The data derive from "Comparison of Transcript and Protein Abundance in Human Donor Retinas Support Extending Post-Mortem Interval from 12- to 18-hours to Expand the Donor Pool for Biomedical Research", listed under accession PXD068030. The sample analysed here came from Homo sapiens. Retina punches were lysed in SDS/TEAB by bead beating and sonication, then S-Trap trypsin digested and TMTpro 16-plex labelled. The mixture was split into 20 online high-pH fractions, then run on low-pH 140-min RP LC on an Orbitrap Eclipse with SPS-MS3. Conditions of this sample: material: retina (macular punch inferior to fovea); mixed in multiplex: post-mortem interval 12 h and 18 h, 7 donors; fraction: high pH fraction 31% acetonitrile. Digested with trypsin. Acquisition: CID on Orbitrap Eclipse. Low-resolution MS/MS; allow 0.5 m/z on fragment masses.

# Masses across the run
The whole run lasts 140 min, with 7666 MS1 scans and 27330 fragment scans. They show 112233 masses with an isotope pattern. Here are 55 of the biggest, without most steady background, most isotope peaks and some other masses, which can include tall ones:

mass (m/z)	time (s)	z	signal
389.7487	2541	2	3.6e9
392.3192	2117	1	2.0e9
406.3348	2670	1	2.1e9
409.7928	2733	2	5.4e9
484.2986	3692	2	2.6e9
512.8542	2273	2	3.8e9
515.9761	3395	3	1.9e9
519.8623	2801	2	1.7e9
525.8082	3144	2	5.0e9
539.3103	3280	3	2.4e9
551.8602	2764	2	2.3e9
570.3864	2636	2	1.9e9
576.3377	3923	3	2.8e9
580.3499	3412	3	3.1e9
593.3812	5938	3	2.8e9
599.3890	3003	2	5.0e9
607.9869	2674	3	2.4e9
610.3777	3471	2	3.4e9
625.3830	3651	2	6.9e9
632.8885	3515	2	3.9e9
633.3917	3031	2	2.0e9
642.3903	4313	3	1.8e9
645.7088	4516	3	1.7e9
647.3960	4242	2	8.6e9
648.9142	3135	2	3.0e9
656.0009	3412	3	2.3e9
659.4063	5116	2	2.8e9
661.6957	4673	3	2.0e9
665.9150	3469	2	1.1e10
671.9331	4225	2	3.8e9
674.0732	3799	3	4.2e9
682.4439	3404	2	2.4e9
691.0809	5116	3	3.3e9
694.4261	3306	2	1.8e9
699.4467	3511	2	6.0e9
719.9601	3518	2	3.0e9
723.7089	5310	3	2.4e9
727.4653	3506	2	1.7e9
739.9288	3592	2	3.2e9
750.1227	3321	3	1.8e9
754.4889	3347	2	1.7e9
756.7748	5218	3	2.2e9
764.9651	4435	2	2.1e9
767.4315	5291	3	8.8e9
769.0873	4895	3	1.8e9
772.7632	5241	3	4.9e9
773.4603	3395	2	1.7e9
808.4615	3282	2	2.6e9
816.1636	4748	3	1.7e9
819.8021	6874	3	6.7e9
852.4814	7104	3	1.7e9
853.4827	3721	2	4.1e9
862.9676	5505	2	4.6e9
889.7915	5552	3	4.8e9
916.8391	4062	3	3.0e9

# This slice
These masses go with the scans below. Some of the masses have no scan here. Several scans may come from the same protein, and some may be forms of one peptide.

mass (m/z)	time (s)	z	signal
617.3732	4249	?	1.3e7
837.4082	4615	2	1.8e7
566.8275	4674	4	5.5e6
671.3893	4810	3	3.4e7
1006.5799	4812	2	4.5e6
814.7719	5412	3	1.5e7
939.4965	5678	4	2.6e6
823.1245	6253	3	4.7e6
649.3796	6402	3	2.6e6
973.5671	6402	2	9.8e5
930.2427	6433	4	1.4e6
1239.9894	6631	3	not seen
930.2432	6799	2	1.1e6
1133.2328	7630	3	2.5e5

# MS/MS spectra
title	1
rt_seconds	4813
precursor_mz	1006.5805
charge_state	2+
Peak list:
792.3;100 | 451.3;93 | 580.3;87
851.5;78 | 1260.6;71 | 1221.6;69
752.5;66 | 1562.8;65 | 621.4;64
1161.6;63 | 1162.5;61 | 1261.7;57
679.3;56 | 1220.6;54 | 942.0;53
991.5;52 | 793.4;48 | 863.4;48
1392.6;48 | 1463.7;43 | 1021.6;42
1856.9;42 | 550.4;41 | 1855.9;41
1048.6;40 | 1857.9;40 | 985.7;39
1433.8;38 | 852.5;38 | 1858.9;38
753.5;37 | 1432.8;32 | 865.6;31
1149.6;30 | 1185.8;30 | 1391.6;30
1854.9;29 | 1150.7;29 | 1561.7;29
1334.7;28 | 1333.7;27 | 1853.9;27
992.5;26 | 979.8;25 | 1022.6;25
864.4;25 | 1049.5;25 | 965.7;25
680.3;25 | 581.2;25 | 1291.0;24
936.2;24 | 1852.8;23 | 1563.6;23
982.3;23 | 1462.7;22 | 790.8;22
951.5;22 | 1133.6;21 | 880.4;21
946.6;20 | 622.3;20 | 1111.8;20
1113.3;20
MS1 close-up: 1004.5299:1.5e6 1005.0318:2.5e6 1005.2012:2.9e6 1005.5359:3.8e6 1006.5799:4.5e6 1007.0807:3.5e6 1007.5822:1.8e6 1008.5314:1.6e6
Likeliest peptide: (+304.21)-C(+57.02)DVIAQGIVMAVK(+304.21), very high, 99%
From: Succinate--CoA ligase [ADP-forming] subunit beta, mitochondrial (SUCLA2, Q9P2R7)
Assigned peaks: 451.3: y1+ | 550.4: y2+ | 580.3: b2+ | 581.2: b2+ isotope | 621.4: y3+ | 622.3: y3+ isotope | 679.3: b3+ | 680.3: b3+ isotope | 752.5: y4+ | 753.5: y4+ isotope | 792.3: b4+ | 793.4: b4+ isotope | 851.5: y5+ | 852.5: y5+ isotope | 863.4: b5+ | 864.4: b5+ isotope | 946.6: y6-H2O+ | 991.5: b6+ | 992.5: b6+ isotope | 1021.6: y7+ | 1022.6: y7+ isotope | 1048.6: b7+ | 1049.5: b7+ isotope | 1133.6: a8+ | 1149.6: y8+ | 1161.6: b8+ | 1220.6: y9+ | 1260.6: b9+ | 1261.7: b9+ isotope | 1333.7: y10+ | 1334.7: y10+ isotope | 1391.6: b10+ | 1432.8: y11+ | 1462.7: b11+ | 1561.7: b12+

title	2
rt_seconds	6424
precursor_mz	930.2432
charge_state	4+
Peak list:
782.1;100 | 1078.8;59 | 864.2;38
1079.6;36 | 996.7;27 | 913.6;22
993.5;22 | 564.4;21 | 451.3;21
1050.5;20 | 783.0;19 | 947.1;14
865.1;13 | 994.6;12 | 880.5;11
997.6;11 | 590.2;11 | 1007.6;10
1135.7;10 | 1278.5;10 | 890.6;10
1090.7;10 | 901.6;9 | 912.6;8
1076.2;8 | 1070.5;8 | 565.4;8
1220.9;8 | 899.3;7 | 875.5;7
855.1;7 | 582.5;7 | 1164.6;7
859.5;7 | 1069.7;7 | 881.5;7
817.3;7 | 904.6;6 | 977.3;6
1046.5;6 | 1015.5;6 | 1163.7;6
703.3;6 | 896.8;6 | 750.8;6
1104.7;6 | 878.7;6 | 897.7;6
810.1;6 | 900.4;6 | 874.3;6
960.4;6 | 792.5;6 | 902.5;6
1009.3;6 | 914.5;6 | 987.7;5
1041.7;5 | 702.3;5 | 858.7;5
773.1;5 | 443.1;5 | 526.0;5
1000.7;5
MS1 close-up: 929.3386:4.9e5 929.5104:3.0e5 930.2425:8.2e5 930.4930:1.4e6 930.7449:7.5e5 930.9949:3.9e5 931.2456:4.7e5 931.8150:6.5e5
Likeliest peptide: (+304.21)-ANLNYIGLDGNIGC(+57.02)LVN(+0.98)GAGLAMATM(+15.99)DIIK(+304.21), low, 45% or (+304.21)-ANLNYIGLDGNIGC(+57.02)LVN(+0.98)GAGLAM(+15.99)ATMDIIK(+304.21), very low, 35%
The fragments leave the site open.
From: Succinate--CoA ligase [ADP-forming] subunit beta, mitochondrial (SUCLA2, Q9P2R7), if the peptide is right
Assigned peaks for the first candidate: 451.3: y1+ | 564.4: y2+ | 565.4: y2+ isotope | 782.1: b12++ | 792.5: y4+ | 864.2: y14++ | 880.5: b5+ | 881.5: b5+ isotope | 890.6: b14++ | 913.6: y15++ | 947.1: b15++ | 993.5: b6+ | 994.6: b6+ isotope | 996.7: b16++ | 1050.5: b7+ | 1078.8: y18++ | 1163.7: b8+ | 1220.9: y21++ | 1278.5: y22++ or b9+

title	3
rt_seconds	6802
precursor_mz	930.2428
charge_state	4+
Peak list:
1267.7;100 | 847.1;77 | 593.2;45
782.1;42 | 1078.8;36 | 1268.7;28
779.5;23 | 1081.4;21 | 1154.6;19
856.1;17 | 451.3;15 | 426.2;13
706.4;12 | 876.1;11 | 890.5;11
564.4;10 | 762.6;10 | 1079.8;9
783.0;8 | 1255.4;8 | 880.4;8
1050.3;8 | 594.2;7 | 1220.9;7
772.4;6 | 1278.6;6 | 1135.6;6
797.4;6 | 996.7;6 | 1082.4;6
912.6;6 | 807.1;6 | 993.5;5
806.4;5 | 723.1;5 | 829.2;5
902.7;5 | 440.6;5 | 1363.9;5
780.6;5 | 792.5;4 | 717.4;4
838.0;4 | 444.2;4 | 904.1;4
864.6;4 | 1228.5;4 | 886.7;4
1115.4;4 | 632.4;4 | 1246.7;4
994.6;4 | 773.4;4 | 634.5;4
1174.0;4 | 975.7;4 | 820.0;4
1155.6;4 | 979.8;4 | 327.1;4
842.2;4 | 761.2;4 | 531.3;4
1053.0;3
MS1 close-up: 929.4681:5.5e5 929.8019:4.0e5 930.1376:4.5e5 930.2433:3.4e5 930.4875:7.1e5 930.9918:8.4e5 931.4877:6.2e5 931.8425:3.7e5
Likeliest peptide: (+304.21)-ANLNYIGLDGNIGC(+57.02)LVN(+0.98)GAGLAM(+15.99)ATMDIIK(+304.21), high, 85%
From: Succinate--CoA ligase [ADP-forming] subunit beta, mitochondrial (SUCLA2, Q9P2R7)
Assigned peaks: 451.3: y1+ | 564.4: y2+ | 717.4: b4+ | 782.1: b12++ | 792.5: y4+ | 880.4: b5+ | 890.5: b14++ | 993.5: b6+ | 994.6: b6+ isotope | 996.7: b16++ | 1078.8: y18++ | 1220.9: y21++ | 1278.6: b9+

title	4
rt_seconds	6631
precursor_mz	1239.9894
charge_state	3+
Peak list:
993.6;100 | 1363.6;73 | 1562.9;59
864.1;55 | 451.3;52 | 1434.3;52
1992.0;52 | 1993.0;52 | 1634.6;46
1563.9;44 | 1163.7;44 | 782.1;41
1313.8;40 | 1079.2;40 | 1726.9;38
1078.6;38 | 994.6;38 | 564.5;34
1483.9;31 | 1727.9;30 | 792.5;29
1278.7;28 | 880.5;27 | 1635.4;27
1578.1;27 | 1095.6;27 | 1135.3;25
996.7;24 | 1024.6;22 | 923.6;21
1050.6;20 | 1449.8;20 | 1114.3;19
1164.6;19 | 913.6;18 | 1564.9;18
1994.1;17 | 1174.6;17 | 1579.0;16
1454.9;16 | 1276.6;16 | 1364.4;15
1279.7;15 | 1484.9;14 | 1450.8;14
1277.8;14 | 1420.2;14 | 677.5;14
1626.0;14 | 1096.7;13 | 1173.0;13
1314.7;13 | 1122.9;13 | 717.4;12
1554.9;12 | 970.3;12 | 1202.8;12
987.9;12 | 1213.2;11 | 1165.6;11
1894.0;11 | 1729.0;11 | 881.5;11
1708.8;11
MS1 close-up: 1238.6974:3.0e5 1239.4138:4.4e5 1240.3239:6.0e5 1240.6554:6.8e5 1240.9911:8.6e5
The same neutral mass as scan 3, in a different charge state, but 3 min earlier. Recurring here: scan 3's b6+, b9+, b12++, b16++, y1+, y2+, y4+ and y18++.
Likeliest peptide: (+304.21)-ANLNYIGLDGNIGC(+57.02)LVN(+0.98)GAGLAM(+15.99)ATMDIIK(+304.21), high, 90%
From: Succinate--CoA ligase [ADP-forming] subunit beta, mitochondrial (SUCLA2, Q9P2R7)
Assigned peaks: 451.3: y1+ | 564.5: y2+ | 677.5: y3+ | 717.4: b4+ | 782.1: b12++ | 792.5: y4+ | 864.1: y14++ | 880.5: b5+ | 881.5: b5+ isotope | 913.6: y15++ | 923.6: y5+ | 970.3: y16++ | 993.6: b6+ | 994.6: b6+ isotope | 996.7: b16++ | 1024.6: y6+ | 1050.6: b7+ | 1078.6: y18++ | 1095.6: y7+ | 1096.7: y7+ isotope | 1135.3: y19++ | 1163.7: b8+ | 1164.6: b8+ isotope | 1278.7: b9+ | 1279.7: b9+ isotope | 1313.8: y9+ | 1314.7: y9+ isotope | 1363.6: y24++ | 1420.2: y25++ | 1449.8: b11+ | 1450.8: b11+ isotope | 1454.9: b26-H2O++ | 1483.9: y11+ | 1484.9: y11+ isotope | 1554.9: y12+ | 1562.9: b12+ | 1563.9: b12+ isotope | 1578.1: b28++ | 1634.6: b29++ | 1708.8: y14-H2O+ | 1726.9: y14+ | 1727.9: y14+ isotope | 1992.0: b16+ | 1993.0: b16+ isotope

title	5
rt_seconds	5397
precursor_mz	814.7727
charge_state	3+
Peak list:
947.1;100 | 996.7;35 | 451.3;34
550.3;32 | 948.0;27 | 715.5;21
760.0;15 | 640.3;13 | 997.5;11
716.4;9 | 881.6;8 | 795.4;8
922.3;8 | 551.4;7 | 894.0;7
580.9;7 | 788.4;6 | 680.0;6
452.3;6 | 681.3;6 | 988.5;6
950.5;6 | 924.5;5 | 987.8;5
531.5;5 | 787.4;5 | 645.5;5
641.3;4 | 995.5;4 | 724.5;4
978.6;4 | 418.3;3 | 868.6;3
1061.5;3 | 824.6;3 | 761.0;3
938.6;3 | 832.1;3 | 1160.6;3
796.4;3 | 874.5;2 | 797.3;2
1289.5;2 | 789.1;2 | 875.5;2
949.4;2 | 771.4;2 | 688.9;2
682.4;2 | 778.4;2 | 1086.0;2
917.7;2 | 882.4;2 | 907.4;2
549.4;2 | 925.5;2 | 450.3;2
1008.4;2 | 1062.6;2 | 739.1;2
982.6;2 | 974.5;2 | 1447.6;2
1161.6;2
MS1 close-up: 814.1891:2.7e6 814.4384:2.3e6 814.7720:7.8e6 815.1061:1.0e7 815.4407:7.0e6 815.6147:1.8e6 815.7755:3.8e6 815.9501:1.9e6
Likeliest peptide: (+304.21)-MGFPPNIVESAAENMVK(+304.21), very high, 99%
From: Succinate--CoA ligase [ADP-forming] subunit beta, mitochondrial (SUCLA2, Q9P2R7)
Assigned peaks: 451.3: y1+ | 452.3: y1+ isotope | 550.3: y2+ | 551.4: y2+ isotope | 580.9: b8++ | 640.3: b3+ | 641.3: b3+ isotope | 645.5: b9++ | 681.3: y3+ | 688.9: b10++ | 715.5: b11-H2O++ | 724.5: b11++ | 760.0: b12++ | 795.4: y4+ | 796.4: y4+ isotope | 881.6: b14++ | 924.5: y5+ | 925.5: y5+ isotope | 947.1: b15++ | 995.5: y6+ | 996.7: b16++ | 1061.5: b7+ | 1062.6: b7+ isotope | 1160.6: b8+ | 1161.6: b8+ isotope | 1289.5: b9+

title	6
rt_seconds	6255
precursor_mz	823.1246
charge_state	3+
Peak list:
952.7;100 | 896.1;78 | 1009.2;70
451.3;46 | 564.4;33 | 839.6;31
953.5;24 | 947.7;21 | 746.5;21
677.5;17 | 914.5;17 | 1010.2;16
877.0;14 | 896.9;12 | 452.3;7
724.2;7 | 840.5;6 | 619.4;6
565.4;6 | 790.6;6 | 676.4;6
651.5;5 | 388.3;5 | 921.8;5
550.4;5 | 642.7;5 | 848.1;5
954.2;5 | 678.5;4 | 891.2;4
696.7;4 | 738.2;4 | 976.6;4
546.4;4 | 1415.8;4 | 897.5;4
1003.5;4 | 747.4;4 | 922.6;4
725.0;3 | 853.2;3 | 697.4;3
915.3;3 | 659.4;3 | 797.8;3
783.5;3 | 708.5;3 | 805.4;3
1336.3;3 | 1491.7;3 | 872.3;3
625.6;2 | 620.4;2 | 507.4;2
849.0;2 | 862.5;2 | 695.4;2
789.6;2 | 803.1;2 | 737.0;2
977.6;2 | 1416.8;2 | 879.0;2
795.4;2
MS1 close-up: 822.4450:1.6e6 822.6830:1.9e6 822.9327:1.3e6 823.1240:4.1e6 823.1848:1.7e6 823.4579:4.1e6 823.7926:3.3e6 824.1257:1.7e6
Likeliest peptide: (+304.21)-TTPPC(+57.02)EEC(+57.02)IVWLLLK(+304.21), high, 90%
From: Carbonic anhydrase 3 (CA3, P07451)
Assigned peaks: 451.3: y1+ | 452.3: y1+ isotope | 507.4: b2+ | 546.4: y2-H2O+ | 564.4: y2+ | 565.4: y2+ isotope | 659.4: y3-H2O+ | 677.5: y3+ | 678.5: y3+ isotope | 746.5: b10++ | 790.6: y4+ | 839.6: b11++ | 896.1: b12++ | 952.7: b13++ | 976.6: y5+ | 977.6: y5+ isotope | 1009.2: b14++ | 1491.7: b10+

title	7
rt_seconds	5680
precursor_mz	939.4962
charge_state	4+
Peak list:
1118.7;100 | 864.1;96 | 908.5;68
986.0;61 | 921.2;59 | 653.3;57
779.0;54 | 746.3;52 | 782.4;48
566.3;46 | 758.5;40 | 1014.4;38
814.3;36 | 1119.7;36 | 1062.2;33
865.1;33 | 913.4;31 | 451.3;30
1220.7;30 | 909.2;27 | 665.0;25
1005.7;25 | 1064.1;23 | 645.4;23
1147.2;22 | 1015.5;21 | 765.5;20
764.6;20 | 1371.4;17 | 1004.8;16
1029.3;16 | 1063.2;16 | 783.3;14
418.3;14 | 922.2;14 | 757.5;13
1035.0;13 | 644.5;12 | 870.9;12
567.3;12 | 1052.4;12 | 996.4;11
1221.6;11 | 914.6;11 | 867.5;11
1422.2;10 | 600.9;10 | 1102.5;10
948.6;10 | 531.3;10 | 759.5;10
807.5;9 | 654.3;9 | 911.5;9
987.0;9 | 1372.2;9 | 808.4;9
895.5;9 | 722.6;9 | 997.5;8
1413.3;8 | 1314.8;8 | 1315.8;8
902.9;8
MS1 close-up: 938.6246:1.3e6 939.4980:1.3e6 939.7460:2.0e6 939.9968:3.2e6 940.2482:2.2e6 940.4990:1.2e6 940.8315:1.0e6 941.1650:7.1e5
Likeliest peptide: (+304.21)-FQEHLQLQN(+0.98)LGINPANIGFSTLTMESDK(+304.21), moderate, 65% or (+304.21)-FQEHLQLQ(+0.98)NLGINPANIGFSTLTMESDK(+304.21), very low, 15% or (+304.21)-FQEHLQ(+0.98)LQNLGINPANIGFSTLTMESDK(+304.21), very low, 5% or (+304.21)-FQ(+0.98)EHLQLQNLGINPANIGFSTLTMESDK(+304.21), very low, 5%
The fragments leave the site open.
From: Clathrin heavy chain 1 (CLTC, Q00610)
Assigned peaks for the first candidate: 451.3: y1+ | 566.3: y2+ | 567.3: y2+ isotope | 600.9: b7++ | 653.3: y3+ | 654.3: y3+ isotope | 665.0: b8++ | 722.6: b9++ | 779.0: b10++ | 782.4: y4+ | 783.3: y4+ isotope | 807.5: b11++ | 864.1: b12++ | 913.4: y5+ | 914.6: y5+ isotope | 921.2: b13++ | 1014.4: y6+ | 1015.5: y6+ isotope | 1062.2: b16++ | 1118.7: b17++ | 1147.2: b18++ | 1220.7: b19++ | 1314.8: b21++ | 1371.4: b22++ | 1422.2: b23++

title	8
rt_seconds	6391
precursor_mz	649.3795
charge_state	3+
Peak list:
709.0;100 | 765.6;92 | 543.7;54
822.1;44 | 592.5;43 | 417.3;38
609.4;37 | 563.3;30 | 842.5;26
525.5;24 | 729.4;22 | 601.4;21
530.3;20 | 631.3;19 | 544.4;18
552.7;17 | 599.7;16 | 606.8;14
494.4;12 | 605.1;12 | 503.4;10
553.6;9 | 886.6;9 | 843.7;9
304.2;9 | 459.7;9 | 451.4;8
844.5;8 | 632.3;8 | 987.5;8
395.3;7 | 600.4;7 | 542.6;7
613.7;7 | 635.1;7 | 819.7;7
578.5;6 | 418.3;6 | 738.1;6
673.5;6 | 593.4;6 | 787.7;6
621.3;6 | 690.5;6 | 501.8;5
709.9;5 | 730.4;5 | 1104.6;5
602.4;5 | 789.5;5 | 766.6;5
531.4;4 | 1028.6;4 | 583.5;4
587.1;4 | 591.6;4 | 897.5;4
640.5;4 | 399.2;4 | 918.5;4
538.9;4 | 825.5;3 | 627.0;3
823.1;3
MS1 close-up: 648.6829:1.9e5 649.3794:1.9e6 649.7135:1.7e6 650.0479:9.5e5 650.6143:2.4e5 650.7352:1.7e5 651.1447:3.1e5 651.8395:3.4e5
Likeliest peptide: (+304.21)-LGTNVESVLQAIIER, very high, 99%
From: Translation factor GUF1, mitochondrial (GUF1, Q8N442)
Assigned peaks: 304.2: y2+ | 399.2: y3-H2O+ | 417.3: y3+ | 459.7: b6++ | 494.4: b7-H2O++ | 503.4: b7++ | 530.3: y4+ | 531.4: y4+ isotope | 543.7: b8-H2O++ | 552.7: b8++ | 601.4: y5+ | 602.4: y5+ isotope | 609.4: b9++ | 690.5: b4+ | 709.0: b11++ | 729.4: y6+ | 730.4: y6+ isotope | 765.6: b12++ | 789.5: b5+ | 822.1: b13++ | 825.5: y7-NH3+ | 842.5: y7+ | 843.7: y7+ isotope | 886.6: b14++ | 918.5: b6+ | 987.5: b7-H2O+ | 1028.6: y9+ | 1104.6: b8+

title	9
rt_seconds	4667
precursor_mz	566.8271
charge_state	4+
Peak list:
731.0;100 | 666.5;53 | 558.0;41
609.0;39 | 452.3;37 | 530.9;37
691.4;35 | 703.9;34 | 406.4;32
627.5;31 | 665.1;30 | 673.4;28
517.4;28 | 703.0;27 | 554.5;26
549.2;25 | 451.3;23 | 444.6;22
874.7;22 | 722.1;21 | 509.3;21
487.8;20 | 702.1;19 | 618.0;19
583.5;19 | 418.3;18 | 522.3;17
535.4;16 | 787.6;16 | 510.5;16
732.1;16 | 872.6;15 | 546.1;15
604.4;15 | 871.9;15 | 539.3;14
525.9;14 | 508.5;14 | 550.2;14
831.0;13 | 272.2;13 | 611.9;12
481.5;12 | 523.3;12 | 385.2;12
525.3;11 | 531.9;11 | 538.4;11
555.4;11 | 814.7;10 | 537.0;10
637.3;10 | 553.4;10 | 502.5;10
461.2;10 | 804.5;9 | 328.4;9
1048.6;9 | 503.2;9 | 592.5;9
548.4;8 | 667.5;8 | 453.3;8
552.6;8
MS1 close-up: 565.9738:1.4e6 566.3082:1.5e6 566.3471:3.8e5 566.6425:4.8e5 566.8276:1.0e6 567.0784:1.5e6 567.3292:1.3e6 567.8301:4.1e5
Likeliest peptide: (+304.21)-LVSSIEDFK(+304.21)DHIPR, very high, 99%
From: Nck-associated protein 1 (NCKAP1, Q9Y2A7)
Assigned peaks: 272.2: y2+ | 385.2: y3+ | 406.4: y7+++ | 418.3: b1+ | 517.4: b2+ | 522.3: y4+ | 604.4: b3+ | 609.0: y7++ | 627.5: b11+++ | 637.3: y5+ | 665.1: b12+++ | 666.5: y8++ | 673.4: b4-H2O+ | 691.4: b4+ | 731.0: y9++ | 787.6: y10++ | 804.5: b5+ | 814.7: b9++ | 831.0: y11++ | 874.7: y12++ | 1048.6: b7+

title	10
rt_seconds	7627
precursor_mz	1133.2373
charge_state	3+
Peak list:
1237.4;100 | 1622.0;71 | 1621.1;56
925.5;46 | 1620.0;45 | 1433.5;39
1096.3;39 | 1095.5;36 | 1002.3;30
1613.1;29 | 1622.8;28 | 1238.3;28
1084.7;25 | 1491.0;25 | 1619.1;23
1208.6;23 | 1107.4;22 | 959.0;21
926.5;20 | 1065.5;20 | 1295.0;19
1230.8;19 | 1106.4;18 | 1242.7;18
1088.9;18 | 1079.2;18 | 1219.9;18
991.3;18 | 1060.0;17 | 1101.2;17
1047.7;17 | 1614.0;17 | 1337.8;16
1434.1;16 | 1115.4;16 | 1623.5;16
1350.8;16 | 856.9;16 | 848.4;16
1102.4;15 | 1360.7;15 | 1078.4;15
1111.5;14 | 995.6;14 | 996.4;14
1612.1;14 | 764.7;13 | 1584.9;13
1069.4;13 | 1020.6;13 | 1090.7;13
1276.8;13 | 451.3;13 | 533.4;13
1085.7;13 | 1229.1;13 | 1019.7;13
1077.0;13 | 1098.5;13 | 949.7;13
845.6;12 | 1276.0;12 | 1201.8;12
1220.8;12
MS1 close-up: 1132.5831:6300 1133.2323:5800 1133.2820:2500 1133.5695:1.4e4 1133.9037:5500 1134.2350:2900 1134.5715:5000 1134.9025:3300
Likeliest peptide: (+304.21)-LDNYDAPDIANIAISNELFEEAFAIFR plus a sodium ion in place of a proton (+21.982 Da), site not determined, low, 40%
From: Clathrin heavy chain 1 (CLTC, Q00610), if the peptide is right
Assigned peaks: 533.4: b2+ | 856.9: b13++ | 925.5: b5+ | 926.5: b5+ isotope | 1078.4: b17++ | 1084.7: y19++ | 1111.5: y9-H2O+ | 1201.8: y21++ | 1208.6: b19++ | 1230.8: b8+ | 1237.4: y22++ | 1242.7: y10+ | 1295.0: y23++ | 1337.8: b21++ | 1433.5: y25++ | 1491.0: y26++

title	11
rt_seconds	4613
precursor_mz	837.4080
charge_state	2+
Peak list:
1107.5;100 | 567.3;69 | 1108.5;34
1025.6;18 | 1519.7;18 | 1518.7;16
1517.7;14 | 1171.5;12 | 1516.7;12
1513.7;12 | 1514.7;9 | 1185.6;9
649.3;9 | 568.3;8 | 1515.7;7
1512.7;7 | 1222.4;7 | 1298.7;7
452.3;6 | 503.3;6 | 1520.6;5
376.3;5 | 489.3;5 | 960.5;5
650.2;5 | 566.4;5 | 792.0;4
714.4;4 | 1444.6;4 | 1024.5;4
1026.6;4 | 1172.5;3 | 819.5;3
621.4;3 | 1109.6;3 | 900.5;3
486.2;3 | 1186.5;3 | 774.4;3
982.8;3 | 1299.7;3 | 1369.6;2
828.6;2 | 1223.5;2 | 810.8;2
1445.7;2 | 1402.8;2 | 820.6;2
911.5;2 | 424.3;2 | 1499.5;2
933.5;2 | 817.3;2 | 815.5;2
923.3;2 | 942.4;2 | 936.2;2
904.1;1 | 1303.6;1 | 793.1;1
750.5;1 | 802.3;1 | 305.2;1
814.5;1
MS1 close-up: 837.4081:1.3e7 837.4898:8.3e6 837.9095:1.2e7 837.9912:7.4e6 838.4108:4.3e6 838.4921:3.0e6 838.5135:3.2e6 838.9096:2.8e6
Likeliest peptide: (+304.21)-FDPSC(+57.02)LFPAC(+57.02)R, very high, 99%
From: Carbonic anhydrase 3 (CA3, P07451)
Assigned peaks: 452.3: b1+ | 486.2: y4-NH3+ | 503.3: y4+ | 567.3: b2+ | 568.3: b2+ isotope | 828.6: precursor-H2O++ | 1024.5: b6+ | 1107.5: y9+ | 1108.5: y9+ isotope | 1171.5: b7+ | 1172.5: b7+ isotope | 1222.4: y10+ | 1223.5: y10+ isotope

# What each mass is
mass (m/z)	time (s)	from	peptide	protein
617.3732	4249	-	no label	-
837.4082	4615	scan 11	(+304.21)-FDPSC(+57.02)LFPAC(+57.02)R	CA3
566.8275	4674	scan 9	(+304.21)-LVSSIEDFK(+304.21)DHIPR	NCKAP1
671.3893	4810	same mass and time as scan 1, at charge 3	(+304.21)-C(+57.02)DVIAQGIVMAVK(+304.21)	SUCLA2
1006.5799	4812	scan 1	(+304.21)-C(+57.02)DVIAQGIVMAVK(+304.21)	SUCLA2
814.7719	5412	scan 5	(+304.21)-MGFPPNIVESAAENMVK(+304.21)	SUCLA2
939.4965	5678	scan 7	(+304.21)-FQEHLQLQN(+0.98)LGINPANIGFSTLTMESDK(+304.21) (site uncertain)	CLTC
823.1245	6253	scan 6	(+304.21)-TTPPC(+57.02)EEC(+57.02)IVWLLLK(+304.21)	CA3
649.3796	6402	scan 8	(+304.21)-LGTNVESVLQAIIER	GUF1
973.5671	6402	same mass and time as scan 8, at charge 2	(+304.21)-LGTNVESVLQAIIER	GUF1
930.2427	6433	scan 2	(+304.21)-ANLNYIGLDGNIGC(+57.02)LVN(+0.98)GAGLAMATM(+15.99)DIIK(+304.21) (only a guess)	SUCLA2, if the peptide is right
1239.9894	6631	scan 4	(+304.21)-ANLNYIGLDGNIGC(+57.02)LVN(+0.98)GAGLAM(+15.99)ATMDIIK(+304.21)	SUCLA2
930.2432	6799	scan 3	(+304.21)-ANLNYIGLDGNIGC(+57.02)LVN(+0.98)GAGLAM(+15.99)ATMDIIK(+304.21)	SUCLA2
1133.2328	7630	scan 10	(+304.21)-LDNYDAPDIANIAISNELFEEAFAIFR with a sodium ion in place of a proton (+21.982 Da); the site is not settled (only a guess)	CLTC, if the peptide is right

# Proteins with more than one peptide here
- Scans 1, 3, 4 and 5: 3 peptides of Succinate--CoA ligase [ADP-forming] subunit beta, mitochondrial (SUCLA2, Q9P2R7). These scans cover residues 226-242, 307-336 and 384-396 of its 463 residues. Scan 2 may belong here too.
- Scans 6 and 11: 2 peptides of Carbonic anhydrase 3 (CA3, P07451). These scans cover residues 178-188 and 198-212 of its 260 residues.